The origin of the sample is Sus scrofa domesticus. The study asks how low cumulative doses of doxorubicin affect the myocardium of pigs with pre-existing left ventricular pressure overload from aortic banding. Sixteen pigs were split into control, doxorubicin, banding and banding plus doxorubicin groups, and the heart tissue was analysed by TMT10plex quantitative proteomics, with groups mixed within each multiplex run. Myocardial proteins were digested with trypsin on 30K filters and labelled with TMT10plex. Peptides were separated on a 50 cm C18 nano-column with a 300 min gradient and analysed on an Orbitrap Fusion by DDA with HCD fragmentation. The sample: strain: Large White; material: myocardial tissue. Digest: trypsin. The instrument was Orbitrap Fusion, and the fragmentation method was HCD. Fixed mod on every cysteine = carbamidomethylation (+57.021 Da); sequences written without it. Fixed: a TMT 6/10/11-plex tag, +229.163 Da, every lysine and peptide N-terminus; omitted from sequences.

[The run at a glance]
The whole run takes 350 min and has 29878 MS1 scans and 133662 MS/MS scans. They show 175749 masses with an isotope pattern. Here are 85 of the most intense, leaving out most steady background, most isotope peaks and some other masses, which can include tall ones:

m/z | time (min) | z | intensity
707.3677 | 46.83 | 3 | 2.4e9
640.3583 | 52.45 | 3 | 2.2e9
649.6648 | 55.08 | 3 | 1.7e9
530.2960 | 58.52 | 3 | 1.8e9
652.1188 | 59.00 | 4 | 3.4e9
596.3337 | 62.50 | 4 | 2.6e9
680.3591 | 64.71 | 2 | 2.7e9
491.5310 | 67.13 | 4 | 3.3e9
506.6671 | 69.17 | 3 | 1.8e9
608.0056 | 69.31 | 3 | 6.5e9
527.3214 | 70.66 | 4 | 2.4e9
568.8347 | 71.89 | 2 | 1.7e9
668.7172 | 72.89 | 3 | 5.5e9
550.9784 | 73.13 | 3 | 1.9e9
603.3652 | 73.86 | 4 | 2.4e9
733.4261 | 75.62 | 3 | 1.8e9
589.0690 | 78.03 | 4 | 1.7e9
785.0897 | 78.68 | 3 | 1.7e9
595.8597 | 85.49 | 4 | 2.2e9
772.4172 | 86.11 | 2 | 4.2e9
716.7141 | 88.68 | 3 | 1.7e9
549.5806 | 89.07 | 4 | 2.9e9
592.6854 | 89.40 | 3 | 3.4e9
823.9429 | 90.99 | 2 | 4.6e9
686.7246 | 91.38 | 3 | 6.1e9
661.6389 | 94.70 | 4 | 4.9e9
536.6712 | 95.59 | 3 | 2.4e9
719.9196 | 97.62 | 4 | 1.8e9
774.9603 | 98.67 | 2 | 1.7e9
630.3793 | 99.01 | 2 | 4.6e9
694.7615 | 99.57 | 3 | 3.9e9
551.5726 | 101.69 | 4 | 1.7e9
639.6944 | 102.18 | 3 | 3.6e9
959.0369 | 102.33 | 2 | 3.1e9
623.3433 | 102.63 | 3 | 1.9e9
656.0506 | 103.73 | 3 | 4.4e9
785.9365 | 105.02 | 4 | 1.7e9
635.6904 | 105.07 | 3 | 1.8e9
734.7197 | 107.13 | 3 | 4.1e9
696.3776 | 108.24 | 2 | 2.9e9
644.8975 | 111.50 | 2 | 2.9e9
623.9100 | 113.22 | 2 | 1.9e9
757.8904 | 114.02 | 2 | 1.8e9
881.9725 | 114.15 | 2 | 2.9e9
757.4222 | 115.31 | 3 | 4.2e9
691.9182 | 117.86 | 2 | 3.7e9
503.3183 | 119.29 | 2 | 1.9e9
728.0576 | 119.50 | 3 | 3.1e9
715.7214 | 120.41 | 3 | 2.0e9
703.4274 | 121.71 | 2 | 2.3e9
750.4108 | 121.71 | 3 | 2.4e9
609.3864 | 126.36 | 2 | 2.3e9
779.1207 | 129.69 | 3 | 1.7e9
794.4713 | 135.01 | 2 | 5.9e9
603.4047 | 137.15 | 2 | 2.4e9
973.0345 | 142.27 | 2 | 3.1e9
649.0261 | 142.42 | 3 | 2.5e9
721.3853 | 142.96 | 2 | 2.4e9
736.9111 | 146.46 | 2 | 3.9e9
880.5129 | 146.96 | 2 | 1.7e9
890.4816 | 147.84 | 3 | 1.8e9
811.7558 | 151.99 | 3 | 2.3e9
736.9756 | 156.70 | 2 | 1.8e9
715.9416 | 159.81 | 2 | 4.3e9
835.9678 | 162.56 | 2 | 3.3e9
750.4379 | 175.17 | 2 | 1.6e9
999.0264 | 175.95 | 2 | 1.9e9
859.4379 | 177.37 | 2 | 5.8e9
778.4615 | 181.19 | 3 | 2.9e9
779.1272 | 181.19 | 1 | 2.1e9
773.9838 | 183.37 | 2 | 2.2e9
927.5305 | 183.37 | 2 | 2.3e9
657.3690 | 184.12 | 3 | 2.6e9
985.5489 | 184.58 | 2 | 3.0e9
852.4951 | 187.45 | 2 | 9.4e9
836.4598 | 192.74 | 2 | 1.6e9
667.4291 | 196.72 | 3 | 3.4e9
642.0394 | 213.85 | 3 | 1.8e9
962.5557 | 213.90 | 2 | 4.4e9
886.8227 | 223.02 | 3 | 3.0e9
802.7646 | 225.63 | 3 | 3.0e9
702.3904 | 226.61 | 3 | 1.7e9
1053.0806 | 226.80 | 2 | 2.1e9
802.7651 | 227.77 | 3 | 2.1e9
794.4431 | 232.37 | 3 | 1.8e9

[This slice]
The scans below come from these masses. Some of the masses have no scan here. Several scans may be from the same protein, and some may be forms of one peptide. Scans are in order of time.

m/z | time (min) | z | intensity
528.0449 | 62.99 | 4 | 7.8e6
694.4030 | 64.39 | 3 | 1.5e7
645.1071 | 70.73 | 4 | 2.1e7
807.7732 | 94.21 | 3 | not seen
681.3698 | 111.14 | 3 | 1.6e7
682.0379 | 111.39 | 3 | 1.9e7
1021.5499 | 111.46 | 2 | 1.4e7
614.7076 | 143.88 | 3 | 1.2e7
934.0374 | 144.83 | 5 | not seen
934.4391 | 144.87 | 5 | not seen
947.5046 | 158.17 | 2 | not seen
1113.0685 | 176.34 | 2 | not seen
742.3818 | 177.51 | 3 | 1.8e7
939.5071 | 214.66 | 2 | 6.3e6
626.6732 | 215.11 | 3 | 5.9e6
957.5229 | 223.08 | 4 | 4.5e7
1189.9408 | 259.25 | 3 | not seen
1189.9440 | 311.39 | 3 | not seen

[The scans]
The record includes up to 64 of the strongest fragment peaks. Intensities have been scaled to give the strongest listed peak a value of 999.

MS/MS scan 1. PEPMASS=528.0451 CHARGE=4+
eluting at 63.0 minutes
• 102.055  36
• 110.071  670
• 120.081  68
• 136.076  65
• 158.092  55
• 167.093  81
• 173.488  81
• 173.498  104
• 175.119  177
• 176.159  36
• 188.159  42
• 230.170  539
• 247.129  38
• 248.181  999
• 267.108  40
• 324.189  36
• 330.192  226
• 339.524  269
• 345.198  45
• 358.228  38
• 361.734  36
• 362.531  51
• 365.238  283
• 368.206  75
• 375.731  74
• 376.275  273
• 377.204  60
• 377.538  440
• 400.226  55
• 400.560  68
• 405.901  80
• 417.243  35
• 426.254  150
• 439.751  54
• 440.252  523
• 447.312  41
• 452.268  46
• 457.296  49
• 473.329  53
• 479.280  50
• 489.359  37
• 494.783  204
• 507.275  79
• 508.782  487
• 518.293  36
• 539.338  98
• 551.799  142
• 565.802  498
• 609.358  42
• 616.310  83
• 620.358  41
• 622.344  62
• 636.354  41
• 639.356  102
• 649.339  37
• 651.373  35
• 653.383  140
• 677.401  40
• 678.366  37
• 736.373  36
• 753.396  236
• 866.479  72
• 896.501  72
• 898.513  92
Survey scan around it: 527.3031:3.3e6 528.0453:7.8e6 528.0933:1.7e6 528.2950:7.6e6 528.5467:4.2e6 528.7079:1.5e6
Fragment matches: none made
Hits: unknown

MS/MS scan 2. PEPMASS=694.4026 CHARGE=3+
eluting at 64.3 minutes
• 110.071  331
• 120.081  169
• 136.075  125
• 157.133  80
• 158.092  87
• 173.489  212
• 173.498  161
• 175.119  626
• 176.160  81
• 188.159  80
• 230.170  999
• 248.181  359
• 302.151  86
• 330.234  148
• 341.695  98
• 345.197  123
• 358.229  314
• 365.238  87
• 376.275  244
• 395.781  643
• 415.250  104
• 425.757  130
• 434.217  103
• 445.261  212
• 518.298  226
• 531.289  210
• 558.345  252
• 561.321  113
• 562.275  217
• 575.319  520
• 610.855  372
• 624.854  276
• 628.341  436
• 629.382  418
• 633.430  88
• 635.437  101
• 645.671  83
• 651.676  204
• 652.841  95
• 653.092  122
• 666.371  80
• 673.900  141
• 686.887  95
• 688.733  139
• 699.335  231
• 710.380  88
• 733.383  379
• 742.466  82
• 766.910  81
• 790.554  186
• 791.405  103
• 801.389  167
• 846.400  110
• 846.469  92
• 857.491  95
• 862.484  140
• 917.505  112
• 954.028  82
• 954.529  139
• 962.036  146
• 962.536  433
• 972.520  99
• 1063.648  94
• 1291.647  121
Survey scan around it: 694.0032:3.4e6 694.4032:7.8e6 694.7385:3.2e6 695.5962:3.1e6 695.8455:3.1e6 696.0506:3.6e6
Fragment matches: {"y1+ +K": 376.28, "y3+ +GK": 790.55, "y3++": 395.78, "y6+ +SAD": 1063.65, "y13++": 862.48, "b1+ +Q": 358.23, "b2+ +G": 415.25, "b5+ +FGN": 733.38, "b6+ +I": 846.47, "b7+ +A": 917.51, "b11+": 1291.65, "a1+": 330.23, "precursor-NH3+++": 688.73, "immonium F": 120.08, "tag ion": 230.17}
Hits: {"QGFGNIATSADGKK": 0.99}
Source protein: Fibrinogen beta chain (A0A8D0Z5X4)

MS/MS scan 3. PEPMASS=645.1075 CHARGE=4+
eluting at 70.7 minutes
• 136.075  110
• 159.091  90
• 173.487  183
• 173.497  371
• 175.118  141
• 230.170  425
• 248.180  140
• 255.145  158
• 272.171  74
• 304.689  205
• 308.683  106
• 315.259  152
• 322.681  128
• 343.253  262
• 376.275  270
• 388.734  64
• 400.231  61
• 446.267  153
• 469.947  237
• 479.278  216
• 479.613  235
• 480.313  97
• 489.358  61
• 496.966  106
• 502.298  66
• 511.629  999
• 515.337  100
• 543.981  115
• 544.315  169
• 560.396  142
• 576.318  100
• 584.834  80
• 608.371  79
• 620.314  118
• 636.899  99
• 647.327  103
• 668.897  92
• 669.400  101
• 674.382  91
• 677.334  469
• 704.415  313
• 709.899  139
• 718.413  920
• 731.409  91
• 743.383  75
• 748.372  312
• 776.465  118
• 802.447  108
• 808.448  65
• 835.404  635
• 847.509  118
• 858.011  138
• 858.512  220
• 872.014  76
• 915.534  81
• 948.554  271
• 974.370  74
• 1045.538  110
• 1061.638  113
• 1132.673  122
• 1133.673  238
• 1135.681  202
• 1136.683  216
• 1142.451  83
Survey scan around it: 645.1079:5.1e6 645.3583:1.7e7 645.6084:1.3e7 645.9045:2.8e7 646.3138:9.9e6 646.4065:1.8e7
Fragment matches: {"y1+ +R": 175.12, "y2+ +P": 272.17, "y3+ +Q": 400.23, "y5+ +GY": 620.31, "y6+ +G": 677.33, "y7+ +A": 748.37, "y8+ +S": 835.40, "y10+ +PI": 1045.54, "b3++ +REE": 322.68, "b8++": 584.83, "b11++ +PVA": 718.41, "b11+++": 479.28, "b12+++ +P": 511.63, "b13+++ +P": 543.98, "b14++ +I": 872.01, "y2-NH3+": 255.15, "b8-NH3++": 576.32, "b10-NH3++": 674.38, "b11-NH3++": 709.90, "immonium Y": 136.08, "tag ion": 230.17, "b11+++ isotope": 479.61, "b13+++ isotope": 544.32}
Hits: {"REEAPSLRPVAPPISAGGYQPR": 0.99}
Source protein: Fibrinogen beta chain (A0A8D0Z5X4)

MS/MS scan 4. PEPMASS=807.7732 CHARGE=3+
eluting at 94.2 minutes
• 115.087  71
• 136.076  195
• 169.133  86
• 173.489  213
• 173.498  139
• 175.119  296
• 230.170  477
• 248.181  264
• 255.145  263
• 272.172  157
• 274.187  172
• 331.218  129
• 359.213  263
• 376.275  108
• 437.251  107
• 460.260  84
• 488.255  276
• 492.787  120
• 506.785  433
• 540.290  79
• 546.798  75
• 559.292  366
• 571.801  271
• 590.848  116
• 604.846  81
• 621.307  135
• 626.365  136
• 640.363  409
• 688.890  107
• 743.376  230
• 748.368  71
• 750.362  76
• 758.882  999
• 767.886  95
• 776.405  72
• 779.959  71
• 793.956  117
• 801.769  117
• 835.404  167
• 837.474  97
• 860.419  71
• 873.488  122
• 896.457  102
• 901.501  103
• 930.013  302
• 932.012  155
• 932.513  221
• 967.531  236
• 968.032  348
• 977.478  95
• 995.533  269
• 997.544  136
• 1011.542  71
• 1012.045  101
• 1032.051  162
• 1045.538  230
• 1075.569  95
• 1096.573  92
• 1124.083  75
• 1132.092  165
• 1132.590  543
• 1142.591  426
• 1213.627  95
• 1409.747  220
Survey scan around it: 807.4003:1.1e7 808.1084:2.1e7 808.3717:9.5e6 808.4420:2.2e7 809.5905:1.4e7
Compared with scan 3, this peptide measures about 156.10 Da lighter. Recurring here: scan 3's y1+, y2+, y7+, y8+ and y10+. Shifted by that mass, divided by the ion's charge: that scan's b8++ to 506.79 (b7++ here), b11++ to 640.36 (b10++ here), b14++ to 793.96 (b13++ here).
Fragment matches: {"y1+ +R": 175.12, "y2+ +P": 272.17, "y7+": 748.37, "y8+ +S": 835.40, "y10+ +PI": 1045.54, "y11+ +P": 1142.59, "y11++": 571.80, "y12+ +A": 1213.63, "y14+ +PV": 1409.75, "y18++": 932.01, "y19++ +A": 967.53, "y20++ +E": 1032.05, "b1+ +E": 359.21, "b2+ +E": 488.26, "b3+ +A": 559.29, "b5+ +PS": 743.38, "b7++ +LR": 506.79, "b9++ +PV": 604.85, "b10++ +A": 640.36, "b11++ +P": 688.89, "b13++ +PI": 793.96, "b14++ +S": 837.47, "b16++ +AG": 901.50, "b17++ +G": 930.01, "b18++ +Y": 1011.54, "b19++ +Q": 1075.57, "y2-NH3+": 255.15, "b7-NH3+": 995.53, "b8-NH3++": 546.80, "a1+": 331.22, "a2+": 460.26, "precursor-H2O+++": 801.77, "immonium Y": 136.08, "tag ion": 230.17, "y18++ isotope": 932.51, "y19++ isotope": 968.03, "b18++ isotope": 1012.05}
Hits: {"EEAPSLRPVAPPISAGGYQPR": 0.99}
Source protein: Fibrinogen beta chain (A0A8D0Z5X4)

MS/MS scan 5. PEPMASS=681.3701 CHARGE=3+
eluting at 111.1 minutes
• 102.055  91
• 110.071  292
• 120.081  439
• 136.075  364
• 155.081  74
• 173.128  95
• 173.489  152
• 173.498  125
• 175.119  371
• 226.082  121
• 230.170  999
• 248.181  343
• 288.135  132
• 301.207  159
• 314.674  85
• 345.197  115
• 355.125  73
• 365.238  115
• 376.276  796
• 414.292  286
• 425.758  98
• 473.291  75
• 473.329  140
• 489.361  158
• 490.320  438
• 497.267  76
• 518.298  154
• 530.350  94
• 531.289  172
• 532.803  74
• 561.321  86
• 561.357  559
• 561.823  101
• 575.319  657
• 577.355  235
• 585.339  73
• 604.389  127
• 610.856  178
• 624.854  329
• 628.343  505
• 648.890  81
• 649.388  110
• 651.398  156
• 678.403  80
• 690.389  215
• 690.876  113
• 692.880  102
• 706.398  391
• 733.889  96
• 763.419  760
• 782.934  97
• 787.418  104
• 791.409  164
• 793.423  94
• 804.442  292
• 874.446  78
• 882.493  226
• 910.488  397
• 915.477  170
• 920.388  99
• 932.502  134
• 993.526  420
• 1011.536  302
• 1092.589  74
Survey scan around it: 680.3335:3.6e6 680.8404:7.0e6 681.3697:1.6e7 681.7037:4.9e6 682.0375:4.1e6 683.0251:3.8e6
Fragment matches: {"y1+ +K": 376.28, "y2+ +N": 490.32, "y3+ +A": 561.36, "y5+ +NE": 804.44, "y6+ +Q": 932.50, "b1+ +A": 301.21, "b2+ +I": 414.29, "b3+ +Y": 577.36, "b4+ +E": 706.40, "b5+ +G": 763.42, "b6+ +F": 910.49, "b7+ +T": 1011.54, "y2-NH3+": 473.29, "y5-NH3+": 787.42, "y6-NH3+": 915.48, "b7-H2O+": 993.53, "b8-H2O+": 1092.59, "a4+": 678.40, "a6+": 882.49, "immonium E": 102.06, "immonium F": 120.08, "immonium Y": 136.08, "tag ion": 230.17}
Hits: {"AIYEGFTVQNEANK": 0.99}
Source protein: Fibrinogen beta chain (A0A8D0Z5X4)

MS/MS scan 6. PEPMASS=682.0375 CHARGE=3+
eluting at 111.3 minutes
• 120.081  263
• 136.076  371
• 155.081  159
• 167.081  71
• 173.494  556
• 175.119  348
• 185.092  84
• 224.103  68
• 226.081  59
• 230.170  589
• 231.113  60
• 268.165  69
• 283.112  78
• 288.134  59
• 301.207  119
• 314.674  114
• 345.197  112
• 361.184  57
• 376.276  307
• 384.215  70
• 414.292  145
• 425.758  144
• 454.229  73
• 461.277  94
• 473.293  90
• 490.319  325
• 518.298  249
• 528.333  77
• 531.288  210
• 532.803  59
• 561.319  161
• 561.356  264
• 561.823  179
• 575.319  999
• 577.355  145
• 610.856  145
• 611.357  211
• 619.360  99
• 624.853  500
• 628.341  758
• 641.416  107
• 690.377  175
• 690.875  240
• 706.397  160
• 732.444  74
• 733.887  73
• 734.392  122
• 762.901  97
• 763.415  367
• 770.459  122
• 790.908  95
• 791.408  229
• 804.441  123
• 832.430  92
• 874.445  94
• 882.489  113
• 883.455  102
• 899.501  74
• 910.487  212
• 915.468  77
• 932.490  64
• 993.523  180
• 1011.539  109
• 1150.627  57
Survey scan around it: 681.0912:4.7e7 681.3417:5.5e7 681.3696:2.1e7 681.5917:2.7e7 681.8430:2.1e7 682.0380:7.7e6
Fragment matches: {"y1+ +K": 376.28, "y2+ +N": 490.32, "y3+ +A": 561.36, "y5+ +NE": 804.44, "b1+ +A": 301.21, "b2+ +I": 414.29, "b3+ +Y": 577.36, "b4+ +E": 706.40, "b5+ +G": 763.42, "b6+ +F": 910.49, "b7+ +T": 1011.54, "y2-NH3+": 473.29, "y6-NH3+": 915.47, "b7-H2O+": 993.52, "a6+": 882.49, "immonium F": 120.08, "immonium Y": 136.08, "tag ion": 230.17}
Hits: {"AIYEGFTVQNEANK with an M+2 precursor": 0.99}
Source protein: Fibrinogen beta chain (A0A8D0Z5X4)

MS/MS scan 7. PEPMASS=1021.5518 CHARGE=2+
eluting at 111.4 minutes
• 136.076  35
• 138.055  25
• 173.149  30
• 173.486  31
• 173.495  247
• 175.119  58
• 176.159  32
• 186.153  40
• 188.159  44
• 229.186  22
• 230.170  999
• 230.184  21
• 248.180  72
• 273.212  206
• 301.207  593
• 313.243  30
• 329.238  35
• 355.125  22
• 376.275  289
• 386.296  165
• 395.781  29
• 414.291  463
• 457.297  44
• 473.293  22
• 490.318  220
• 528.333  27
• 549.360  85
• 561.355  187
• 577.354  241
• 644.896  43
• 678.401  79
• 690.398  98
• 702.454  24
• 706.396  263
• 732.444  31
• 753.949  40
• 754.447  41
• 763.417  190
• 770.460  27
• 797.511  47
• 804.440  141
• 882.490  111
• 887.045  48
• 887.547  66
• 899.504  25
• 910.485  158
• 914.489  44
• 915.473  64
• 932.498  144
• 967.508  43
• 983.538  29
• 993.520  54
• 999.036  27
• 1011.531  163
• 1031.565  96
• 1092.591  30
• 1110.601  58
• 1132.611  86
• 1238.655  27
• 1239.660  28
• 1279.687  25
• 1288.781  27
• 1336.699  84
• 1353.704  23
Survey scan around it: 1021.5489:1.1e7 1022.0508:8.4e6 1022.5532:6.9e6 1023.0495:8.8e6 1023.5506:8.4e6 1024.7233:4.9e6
Same neutral mass as scan 5, in a different charge state and at about the same time. Recurring here: scan 5's b5+, b6+, b7+, y1+, y2+, y3+, y5+ and y6+.
Fragment matches: {"y1+ +K": 376.28, "y2+ +N": 490.32, "y3+ +A": 561.36, "y4+ +E": 690.40, "y5+ +N": 804.44, "y6+ +Q": 932.50, "y7+ +V": 1031.57, "y8+ +T": 1132.61, "y9+ +F": 1279.69, "y10+ +G": 1336.70, "b1+ +A": 301.21, "b2+ +I": 414.29, "b3+ +Y": 577.35, "b4+ +E": 706.40, "b5+ +G": 763.42, "b6+ +F": 910.49, "b7+ +T": 1011.53, "b8+ +V": 1110.60, "b9+ +Q": 1238.66, "y2-NH3+": 473.29, "y6-H2O+": 914.49, "y6-NH3+": 915.47, "b7-H2O+": 993.52, "b8-H2O+": 1092.59, "a1+": 273.21, "a2+": 386.30, "a3+": 549.36, "a4+": 678.40, "a6+": 882.49, "a7+": 983.54, "immonium Y": 136.08, "tag ion": 230.17, "b9+ isotope": 1239.66}
Hits: {"AIYEGFTVQNEANK": 0.99}
Source protein: Fibrinogen beta chain (A0A8D0Z5X4)

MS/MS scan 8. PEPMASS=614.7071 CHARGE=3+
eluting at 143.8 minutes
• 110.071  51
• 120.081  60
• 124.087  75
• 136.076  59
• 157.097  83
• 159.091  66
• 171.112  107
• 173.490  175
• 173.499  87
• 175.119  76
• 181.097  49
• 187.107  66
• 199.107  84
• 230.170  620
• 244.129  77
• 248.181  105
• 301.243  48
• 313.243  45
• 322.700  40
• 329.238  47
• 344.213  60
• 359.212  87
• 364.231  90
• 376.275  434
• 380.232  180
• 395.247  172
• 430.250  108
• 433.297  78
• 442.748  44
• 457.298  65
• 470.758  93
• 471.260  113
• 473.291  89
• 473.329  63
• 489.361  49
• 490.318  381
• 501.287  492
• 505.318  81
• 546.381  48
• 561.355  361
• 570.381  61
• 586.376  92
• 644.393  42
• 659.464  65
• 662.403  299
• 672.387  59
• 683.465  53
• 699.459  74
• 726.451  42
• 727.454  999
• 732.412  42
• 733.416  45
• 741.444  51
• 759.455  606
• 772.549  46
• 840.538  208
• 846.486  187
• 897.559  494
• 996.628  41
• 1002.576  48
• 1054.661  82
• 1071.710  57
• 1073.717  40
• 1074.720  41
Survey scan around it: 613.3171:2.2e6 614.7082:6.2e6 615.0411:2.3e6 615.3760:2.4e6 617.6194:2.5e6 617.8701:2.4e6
Fragment matches: {"y1+ +K": 376.28, "y2+ +N": 490.32, "y3+ +A": 561.36, "y4+ +T": 662.40, "y5+ +P": 759.46, "y5++": 380.23, "y6+ +S": 846.49, "y8+ +GV": 1002.58, "b1+ +E": 359.21, "b2+ +A": 430.25, "b3+ +A": 501.29, "b5+ +LI": 727.45, "b6+ +L": 840.54, "b7+ +G": 897.56, "b8+ +V": 996.63, "y4-H2O+": 644.39, "y4-H2O++": 322.70, "y5-H2O+": 741.44, "a3+": 473.29, "a5+": 699.46, "GV internal": 157.10, "LG internal": 171.11, "PT-H2O internal": 181.10, "VS internal": 187.11, "PT internal": 199.11, "GVS internal": 244.13, "tag ion": 230.17}
Hits: {"EAALILGVSPTANK": 0.99}
Source protein: Mitochondrial import inner membrane translocase subunit TIM14 (A0A8D1CWT6)

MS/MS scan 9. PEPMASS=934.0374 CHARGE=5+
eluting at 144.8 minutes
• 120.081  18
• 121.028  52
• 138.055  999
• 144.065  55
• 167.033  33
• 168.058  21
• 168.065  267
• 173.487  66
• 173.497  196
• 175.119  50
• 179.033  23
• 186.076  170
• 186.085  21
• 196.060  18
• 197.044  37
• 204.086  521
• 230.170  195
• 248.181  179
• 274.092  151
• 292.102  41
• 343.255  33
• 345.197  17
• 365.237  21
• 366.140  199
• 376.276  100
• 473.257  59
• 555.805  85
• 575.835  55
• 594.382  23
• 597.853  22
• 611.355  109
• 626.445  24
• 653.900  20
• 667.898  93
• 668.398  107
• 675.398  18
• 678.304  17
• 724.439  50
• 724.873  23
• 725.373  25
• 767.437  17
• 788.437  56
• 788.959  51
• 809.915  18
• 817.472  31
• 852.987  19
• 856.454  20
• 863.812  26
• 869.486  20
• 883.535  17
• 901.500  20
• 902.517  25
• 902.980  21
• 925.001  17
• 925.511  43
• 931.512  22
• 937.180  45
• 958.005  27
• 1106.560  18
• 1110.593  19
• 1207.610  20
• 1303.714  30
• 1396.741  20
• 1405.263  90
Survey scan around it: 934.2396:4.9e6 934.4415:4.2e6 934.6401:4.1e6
Fragment matches: {"y1+ +R": 175.12, "b7++": 575.84, "b8++ +A": 611.36, "b9++ +L": 667.90, "b10++ +L": 724.44, "b11++ +E": 788.96, "b12++ +G": 817.47, "b13++ +A": 852.99, "a1+": 365.24, "HexNAc fragment oxonium": 138.06, "HexNAc fragment oxonium": 144.07, "HexNAc-2H2O oxonium": 168.07, "HexNAc-H2O oxonium": 186.08, "HexNAc oxonium": 204.09, "NeuAc-H2O oxonium": 274.09, "NeuAc oxonium": 292.10, "HexHexNAc oxonium": 366.14, "Y0+++": 869.49, "Y1+++": 937.18, "Y0++": 1303.71, "Y1++": 1405.26, "tag ion": 230.17, "b9++ isotope": 668.40}
Hits: {"YKGTAGNALLEGASQLVGENR plus an N-glycan near 2060 Da; its composition is open": 0.90}
Source protein: Fibrinogen beta chain (A0A8D0Z5X4)

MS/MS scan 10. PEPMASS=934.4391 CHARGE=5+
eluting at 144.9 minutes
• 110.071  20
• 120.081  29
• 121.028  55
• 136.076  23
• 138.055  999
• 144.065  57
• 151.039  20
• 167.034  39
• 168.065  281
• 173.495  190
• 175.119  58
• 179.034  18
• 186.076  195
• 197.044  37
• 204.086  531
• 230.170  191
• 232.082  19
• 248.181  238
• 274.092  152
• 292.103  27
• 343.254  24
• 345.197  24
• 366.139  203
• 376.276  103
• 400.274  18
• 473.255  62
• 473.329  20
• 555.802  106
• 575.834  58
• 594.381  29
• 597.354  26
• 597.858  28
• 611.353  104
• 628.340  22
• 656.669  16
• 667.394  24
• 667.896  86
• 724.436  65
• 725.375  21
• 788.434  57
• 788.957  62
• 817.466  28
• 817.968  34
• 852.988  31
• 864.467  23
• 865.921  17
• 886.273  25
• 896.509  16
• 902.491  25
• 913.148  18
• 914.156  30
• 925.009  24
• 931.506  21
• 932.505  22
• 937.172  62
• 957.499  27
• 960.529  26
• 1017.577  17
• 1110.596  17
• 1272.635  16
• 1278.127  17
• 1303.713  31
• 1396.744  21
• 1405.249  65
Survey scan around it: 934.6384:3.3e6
Fragment matches: {"y1+ +R": 175.12, "b7++": 575.83, "b8++ +A": 611.35, "b9++ +L": 667.90, "b10++ +L": 724.44, "b11++ +E": 788.96, "b12++ +G": 817.47, "b13++ +A": 852.99, "b14++ +S": 896.51, "b15++ +Q": 960.53, "HexNAc fragment oxonium": 138.06, "HexNAc fragment oxonium": 144.07, "HexNAc-2H2O oxonium": 168.07, "HexNAc-H2O oxonium": 186.08, "HexNAc oxonium": 204.09, "HexHexNAc oxonium": 366.14, "Y1+++": 937.17, "Y0++": 1303.71, "Y1++": 1405.25, "immonium Y": 136.08, "tag ion": 230.17, "b12++ isotope": 817.97}
Hits: {"YKGTAGNALLEGASQLVGENR plus an N-glycan near 2061 Da; its composition is open, taking the precursor as the M+1 isotope peak": 0.90}
Source protein: Fibrinogen beta chain (A0A8D0Z5X4)

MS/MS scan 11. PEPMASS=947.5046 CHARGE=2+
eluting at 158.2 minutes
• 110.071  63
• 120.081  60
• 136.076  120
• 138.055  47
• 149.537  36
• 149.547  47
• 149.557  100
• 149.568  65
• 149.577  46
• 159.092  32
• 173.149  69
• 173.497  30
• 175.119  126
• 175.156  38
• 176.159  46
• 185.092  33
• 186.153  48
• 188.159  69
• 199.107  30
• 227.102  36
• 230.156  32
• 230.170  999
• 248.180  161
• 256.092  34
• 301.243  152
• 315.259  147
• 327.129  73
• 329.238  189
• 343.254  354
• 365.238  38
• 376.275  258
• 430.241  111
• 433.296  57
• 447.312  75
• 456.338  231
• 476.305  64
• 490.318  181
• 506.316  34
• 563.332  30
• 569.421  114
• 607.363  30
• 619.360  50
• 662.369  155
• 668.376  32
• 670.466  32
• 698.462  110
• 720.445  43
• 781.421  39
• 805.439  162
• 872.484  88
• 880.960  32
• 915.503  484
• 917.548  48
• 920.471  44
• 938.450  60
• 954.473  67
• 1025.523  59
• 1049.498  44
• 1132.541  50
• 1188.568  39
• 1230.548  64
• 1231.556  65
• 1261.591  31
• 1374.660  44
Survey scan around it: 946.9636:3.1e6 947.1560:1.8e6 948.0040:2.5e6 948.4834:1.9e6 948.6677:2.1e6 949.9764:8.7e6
Fragment matches: {"y1+ +K": 376.28, "y2+ +G": 433.30, "y3+ +G": 490.32, "y4+ +E": 619.36, "y5+ +W": 805.44, "y6+ +D": 920.47, "b1+ +L": 343.25, "b2+ +L": 456.34, "b3+ +I": 569.42, "b4+ +E": 698.46, "y8-CH4SO+": 1132.54, "y9-CH4SO+": 1261.59, "a1+": 315.26, "a4+": 670.47, "precursor-CH4SO++": 915.50, "immonium W": 159.09, "tag ion": 230.17}
Hits: {"LLIEM(ox)EDWEGGK": 0.99}
Source protein: Fibrinogen beta chain (A0A8D0Z5X4)

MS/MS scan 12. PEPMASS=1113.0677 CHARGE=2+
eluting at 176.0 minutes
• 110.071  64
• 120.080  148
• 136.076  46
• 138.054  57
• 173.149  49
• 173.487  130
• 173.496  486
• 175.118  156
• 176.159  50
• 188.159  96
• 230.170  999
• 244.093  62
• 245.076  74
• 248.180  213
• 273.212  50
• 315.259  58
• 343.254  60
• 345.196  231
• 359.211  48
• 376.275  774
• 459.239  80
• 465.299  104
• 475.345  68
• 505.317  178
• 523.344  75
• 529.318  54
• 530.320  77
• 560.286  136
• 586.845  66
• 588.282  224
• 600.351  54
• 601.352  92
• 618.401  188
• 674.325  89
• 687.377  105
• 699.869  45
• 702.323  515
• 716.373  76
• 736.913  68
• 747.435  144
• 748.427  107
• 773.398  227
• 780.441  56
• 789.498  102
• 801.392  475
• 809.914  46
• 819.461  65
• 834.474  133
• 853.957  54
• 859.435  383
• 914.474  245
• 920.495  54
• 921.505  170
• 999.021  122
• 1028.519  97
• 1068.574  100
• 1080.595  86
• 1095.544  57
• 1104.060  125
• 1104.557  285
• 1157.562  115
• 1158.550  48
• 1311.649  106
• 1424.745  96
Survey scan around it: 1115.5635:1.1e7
Fragment matches: {"y1+ +K": 376.28, "y2+ +E": 505.32, "y3+ +L": 618.40, "y5+ +SE": 834.47, "y6+ +S": 921.51, "y7+ +F": 1068.57, "y9+ +NE": 1311.65, "y10+ +I": 1424.75, "b1+ +D": 345.20, "b2+ +N": 459.24, "b3+ +E": 588.28, "b4+ +N": 702.32, "b5+ +V": 801.39, "b6+ +I": 914.47, "b7+ +N": 1028.52, "b8+ +E": 1157.56, "a3+": 560.29, "a4+": 674.33, "a5+": 773.40, "precursor-H2O++": 1104.06, "precursor-NH3++": 1104.56, "NE internal": 244.09, "immonium F": 120.08, "tag ion": 230.17}
Hits: {"DNENVINEFSSELEK": 0.99}
Source protein: Fibrinogen beta chain (A0A8D0Z5X4)

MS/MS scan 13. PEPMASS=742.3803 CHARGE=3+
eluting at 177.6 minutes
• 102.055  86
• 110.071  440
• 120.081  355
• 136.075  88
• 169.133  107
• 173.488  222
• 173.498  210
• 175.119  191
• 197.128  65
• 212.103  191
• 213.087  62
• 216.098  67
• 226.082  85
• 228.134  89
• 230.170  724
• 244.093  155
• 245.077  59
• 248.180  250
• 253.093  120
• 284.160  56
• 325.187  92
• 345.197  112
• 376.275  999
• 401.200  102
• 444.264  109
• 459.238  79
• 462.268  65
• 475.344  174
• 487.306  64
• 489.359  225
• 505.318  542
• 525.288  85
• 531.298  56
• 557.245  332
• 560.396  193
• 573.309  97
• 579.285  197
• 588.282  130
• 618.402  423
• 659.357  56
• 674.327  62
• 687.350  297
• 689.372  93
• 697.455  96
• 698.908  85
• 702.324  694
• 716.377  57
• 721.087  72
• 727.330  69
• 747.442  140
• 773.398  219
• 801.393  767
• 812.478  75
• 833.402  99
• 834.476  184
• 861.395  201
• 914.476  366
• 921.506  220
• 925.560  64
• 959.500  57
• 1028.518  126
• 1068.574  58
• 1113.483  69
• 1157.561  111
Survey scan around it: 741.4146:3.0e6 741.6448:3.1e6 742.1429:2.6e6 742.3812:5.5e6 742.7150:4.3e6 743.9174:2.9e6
Same neutral mass as scan 12, at another charge, but 2 min later. Shared peaks include scan 12's b7+, b8+, y1+, y2+, y3+, y5+, y6+ and y7+.
Fragment matches: {"y1+ +K": 376.28, "y2+ +E": 505.32, "y3+ +L": 618.40, "y4+ +E": 747.44, "y5+ +S": 834.48, "y6+ +S": 921.51, "y7+ +F": 1068.57, "b1+ +D": 345.20, "b2+ +N": 459.24, "b3+ +E": 588.28, "b4+ +N": 702.32, "b5+ +V": 801.39, "b6+ +I": 914.48, "b7+ +N": 1028.52, "b8+ +E": 1157.56, "y2-H2O+": 487.31, "a4+": 674.33, "a5+": 773.40, "NE-CO internal": 216.10, "NE-H2O internal": 226.08, "IN internal": 228.13, "NE internal": 244.09, "immonium E": 102.06, "immonium F": 120.08, "tag ion": 230.17}
Hits: {"DNENVINEFSSELEK": 0.99}
Source protein: Fibrinogen beta chain (A0A8D0Z5X4)

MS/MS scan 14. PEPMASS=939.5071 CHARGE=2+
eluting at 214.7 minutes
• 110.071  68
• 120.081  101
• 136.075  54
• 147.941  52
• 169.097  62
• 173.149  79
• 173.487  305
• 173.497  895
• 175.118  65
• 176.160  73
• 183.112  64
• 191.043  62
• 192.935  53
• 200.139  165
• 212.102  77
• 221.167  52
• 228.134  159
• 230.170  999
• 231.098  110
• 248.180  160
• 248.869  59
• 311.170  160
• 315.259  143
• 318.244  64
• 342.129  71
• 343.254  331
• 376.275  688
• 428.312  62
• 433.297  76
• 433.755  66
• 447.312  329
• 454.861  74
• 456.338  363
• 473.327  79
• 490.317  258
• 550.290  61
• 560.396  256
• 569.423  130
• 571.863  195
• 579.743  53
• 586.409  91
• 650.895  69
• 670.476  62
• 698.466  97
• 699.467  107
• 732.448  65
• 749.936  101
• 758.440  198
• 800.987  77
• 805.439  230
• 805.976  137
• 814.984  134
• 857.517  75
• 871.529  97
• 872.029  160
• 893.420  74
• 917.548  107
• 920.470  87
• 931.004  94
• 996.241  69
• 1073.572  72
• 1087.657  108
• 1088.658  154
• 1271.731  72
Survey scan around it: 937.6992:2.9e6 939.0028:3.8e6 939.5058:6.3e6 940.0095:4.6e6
Relative to scan 11, the neutral mass is about 15.99 Da lighter. Shared peaks include that scan's b2+, b3+, b4+, y1+, y2+, y3+, y5+ and y6+.
Fragment matches: {"y1+ +K": 376.28, "y2+ +G": 433.30, "y3+ +G": 490.32, "y5+ +WE": 805.44, "y6+ +D": 920.47, "b1+ +L": 343.25, "b2+ +L": 456.34, "b3+ +I": 569.42, "b4+ +E": 698.47, "b7+ +MED": 1073.57, "a1+": 315.26, "tag ion": 230.17}
Hits: {"LLIEMEDWEGGK": 0.99}
Source protein: Fibrinogen beta chain (A0A8D0Z5X4)

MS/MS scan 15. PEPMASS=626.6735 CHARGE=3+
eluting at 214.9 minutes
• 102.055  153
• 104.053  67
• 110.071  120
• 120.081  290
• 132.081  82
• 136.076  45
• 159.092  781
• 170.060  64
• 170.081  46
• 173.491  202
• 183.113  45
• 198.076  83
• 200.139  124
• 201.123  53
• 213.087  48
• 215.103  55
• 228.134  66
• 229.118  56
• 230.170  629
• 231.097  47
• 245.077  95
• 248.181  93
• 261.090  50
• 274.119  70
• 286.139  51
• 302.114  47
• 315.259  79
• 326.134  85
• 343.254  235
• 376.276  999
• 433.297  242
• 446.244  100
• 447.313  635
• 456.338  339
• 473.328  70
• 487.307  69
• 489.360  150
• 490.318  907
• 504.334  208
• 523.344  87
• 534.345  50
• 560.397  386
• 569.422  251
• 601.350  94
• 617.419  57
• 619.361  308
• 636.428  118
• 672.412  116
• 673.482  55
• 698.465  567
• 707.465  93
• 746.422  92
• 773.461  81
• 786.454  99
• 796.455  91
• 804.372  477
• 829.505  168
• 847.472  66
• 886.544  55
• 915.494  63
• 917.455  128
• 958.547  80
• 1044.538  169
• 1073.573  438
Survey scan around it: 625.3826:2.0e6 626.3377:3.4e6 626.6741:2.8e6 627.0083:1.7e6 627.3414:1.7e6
Same neutral mass as scan 14, at another charge and at about the same time. Recurring here: that scan's b1+, b2+, b3+, b4+, b7+, y1+, y2+ and y3+.
Fragment matches: {"y1+ +K": 376.28, "y2+ +G": 433.30, "y3+ +G": 490.32, "y4+ +E": 619.36, "b1+ +L": 343.25, "b2+ +L": 456.34, "b3+ +I": 569.42, "b4+ +E": 698.47, "b5+ +M": 829.51, "b6+ +E": 958.55, "b7+ +D": 1073.57, "y4-H2O+": 601.35, "a1+": 315.26, "ED internal": 245.08, "EM internal": 261.09, "DW-CO internal": 274.12, "DW internal": 302.11, "immonium E": 102.06, "immonium M": 104.05, "immonium W": 159.09, "tag ion": 230.17}
Hits: {"LLIEMEDWEGGK": 0.99}
Source protein: Fibrinogen beta chain (A0A8D0Z5X4)

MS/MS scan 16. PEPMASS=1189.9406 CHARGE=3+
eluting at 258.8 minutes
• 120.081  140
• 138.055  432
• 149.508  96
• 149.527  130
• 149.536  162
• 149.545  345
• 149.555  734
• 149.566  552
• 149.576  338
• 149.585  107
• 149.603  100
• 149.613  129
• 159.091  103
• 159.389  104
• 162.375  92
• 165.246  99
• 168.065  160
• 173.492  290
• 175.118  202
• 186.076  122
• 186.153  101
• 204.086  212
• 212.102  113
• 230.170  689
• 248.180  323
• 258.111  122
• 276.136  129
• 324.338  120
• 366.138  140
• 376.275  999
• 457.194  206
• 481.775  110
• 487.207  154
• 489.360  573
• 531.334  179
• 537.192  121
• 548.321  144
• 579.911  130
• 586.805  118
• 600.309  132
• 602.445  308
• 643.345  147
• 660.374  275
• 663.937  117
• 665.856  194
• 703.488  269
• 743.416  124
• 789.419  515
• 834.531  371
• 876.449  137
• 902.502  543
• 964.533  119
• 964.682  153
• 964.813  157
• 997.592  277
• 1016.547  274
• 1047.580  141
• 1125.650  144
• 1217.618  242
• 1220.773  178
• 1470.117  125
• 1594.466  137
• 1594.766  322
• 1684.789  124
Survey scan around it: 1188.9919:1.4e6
Fragment matches: {"y1+ +K": 376.28, "y2+ +L": 489.36, "y3+ +L": 602.45, "y4+ +T": 703.49, "y5+ +M": 834.53, "y6+ +Y": 997.59, "y7+ +Q": 1125.65, "b3+ +TSI": 531.33, "b4+ +E": 660.37, "b5+ +E": 789.42, "b6+ +L": 902.50, "b7+ +N": 1016.55, "b9+ +SN": 1217.62, "immonium F": 120.08, "tag ion": 230.17}
Hits: {"TSIEELNSNIDSVSQSSSSTFQYMTLLK": 0.90}
Source protein: Fibrinogen beta chain (A0A8D0Z5X4)

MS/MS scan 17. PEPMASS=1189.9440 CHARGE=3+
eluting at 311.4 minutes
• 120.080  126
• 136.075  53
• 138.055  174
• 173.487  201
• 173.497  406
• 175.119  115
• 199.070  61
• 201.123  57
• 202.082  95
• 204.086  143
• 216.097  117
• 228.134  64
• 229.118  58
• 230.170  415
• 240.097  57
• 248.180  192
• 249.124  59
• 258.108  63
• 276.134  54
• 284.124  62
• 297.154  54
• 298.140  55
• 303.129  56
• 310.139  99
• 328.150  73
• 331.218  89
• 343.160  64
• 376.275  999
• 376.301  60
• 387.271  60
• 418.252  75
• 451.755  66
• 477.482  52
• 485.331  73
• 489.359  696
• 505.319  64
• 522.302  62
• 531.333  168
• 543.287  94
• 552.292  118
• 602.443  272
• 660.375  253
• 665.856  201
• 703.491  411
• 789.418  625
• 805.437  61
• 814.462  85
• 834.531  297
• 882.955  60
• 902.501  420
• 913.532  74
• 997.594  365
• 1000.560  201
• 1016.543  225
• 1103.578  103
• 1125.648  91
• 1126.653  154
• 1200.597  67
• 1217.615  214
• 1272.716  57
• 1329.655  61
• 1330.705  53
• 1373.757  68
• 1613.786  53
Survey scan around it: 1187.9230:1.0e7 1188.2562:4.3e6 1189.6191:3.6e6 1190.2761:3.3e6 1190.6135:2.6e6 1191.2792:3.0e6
The same precursor as scan 16, but 53 min later. Shared peaks include that scan's b9+, y1+, y2+, y3+, y4+, y5+, y6+ and y7+.
Fragment matches: {"y1+ +K": 376.28, "y2+ +L": 489.36, "y3+ +L": 602.44, "y4+ +T": 703.49, "y5+ +M": 834.53, "y6+ +Y": 997.59, "y7+ +Q": 1125.65, "y8+ +F": 1272.72, "y9+ +T": 1373.76, "b1+ +T": 331.22, "b2+ +S": 418.25, "b3+ +I": 531.33, "b4+ +E": 660.38, "b5+ +E": 789.42, "b6+ +L": 902.50, "b7+ +N": 1016.54, "b8+ +S": 1103.58, "b9+ +N": 1217.62, "b10+ +I": 1330.71, "b9-NH3+": 1200.60, "SI internal": 201.12, "NS internal": 202.08, "SQ internal": 216.10, "LN internal": 228.13, "ID internal": 229.12, "TF internal": 249.12, "FQ internal": 276.13, "SQS internal": 303.13, "NID internal": 343.16, "immonium F": 120.08, "immonium Y": 136.08, "tag ion": 230.17}
Hits: {"TSIEELNSNIDSVSQSSSSTFQYMTLLK": 0.99}
Source protein: Fibrinogen beta chain (A0A8D0Z5X4)

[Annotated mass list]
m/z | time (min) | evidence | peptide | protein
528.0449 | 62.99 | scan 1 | unassigned | -
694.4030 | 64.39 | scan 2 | QGFGNIATSADGKK | Fibrinogen beta chain (A0A8D0Z5X4)
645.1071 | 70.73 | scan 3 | REEAPSLRPVAPPISAGGYQPR | Fibrinogen beta chain (A0A8D0Z5X4)
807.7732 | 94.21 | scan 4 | EEAPSLRPVAPPISAGGYQPR | Fibrinogen beta chain (A0A8D0Z5X4)
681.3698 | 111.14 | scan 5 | AIYEGFTVQNEANK | Fibrinogen beta chain (A0A8D0Z5X4)
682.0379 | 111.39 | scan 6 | AIYEGFTVQNEANK with an M+2 precursor | Fibrinogen beta chain (A0A8D0Z5X4)
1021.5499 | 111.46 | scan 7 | AIYEGFTVQNEANK | Fibrinogen beta chain (A0A8D0Z5X4)
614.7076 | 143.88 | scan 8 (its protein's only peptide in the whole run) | EAALILGVSPTANK | Mitochondrial import inner membrane translocase subunit TIM14 (A0A8D1CWT6) (rests on one peptide)
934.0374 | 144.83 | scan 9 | YKGTAGNALLEGASQLVGENR, glycosylated (about 2060 Da of glycan, composition uncertain) | Fibrinogen beta chain (A0A8D0Z5X4)
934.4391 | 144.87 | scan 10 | YKGTAGNALLEGASQLVGENR with an N-glycan of about 2061 Da, composition not settled, taking the precursor as the M+1 isotope peak | Fibrinogen beta chain (A0A8D0Z5X4)
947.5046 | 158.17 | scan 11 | LLIEM(ox)EDWEGGK | Fibrinogen beta chain (A0A8D0Z5X4)
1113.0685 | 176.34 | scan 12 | DNENVINEFSSELEK | Fibrinogen beta chain (A0A8D0Z5X4)
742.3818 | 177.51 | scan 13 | DNENVINEFSSELEK | Fibrinogen beta chain (A0A8D0Z5X4)
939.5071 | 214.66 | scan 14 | LLIEMEDWEGGK | Fibrinogen beta chain (A0A8D0Z5X4)
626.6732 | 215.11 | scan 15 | LLIEMEDWEGGK | Fibrinogen beta chain (A0A8D0Z5X4)
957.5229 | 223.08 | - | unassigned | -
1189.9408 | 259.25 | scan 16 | TSIEELNSNIDSVSQSSSSTFQYMTLLK | Fibrinogen beta chain (A0A8D0Z5X4)
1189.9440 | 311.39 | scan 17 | TSIEELNSNIDSVSQSSSSTFQYMTLLK | Fibrinogen beta chain (A0A8D0Z5X4)

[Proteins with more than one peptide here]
- Scans 2, 3, 4, 5, 6, 7, 9, 10, 11, 12, 13, 14, 15, 16 and 17: 8 peptides of Fibrinogen beta chain (A0A8D0Z5X4). These scans cover residues 57-78, 129-156, 168-182, 305-318, 344-355, 358-371 and 379-399 of its 534 residues.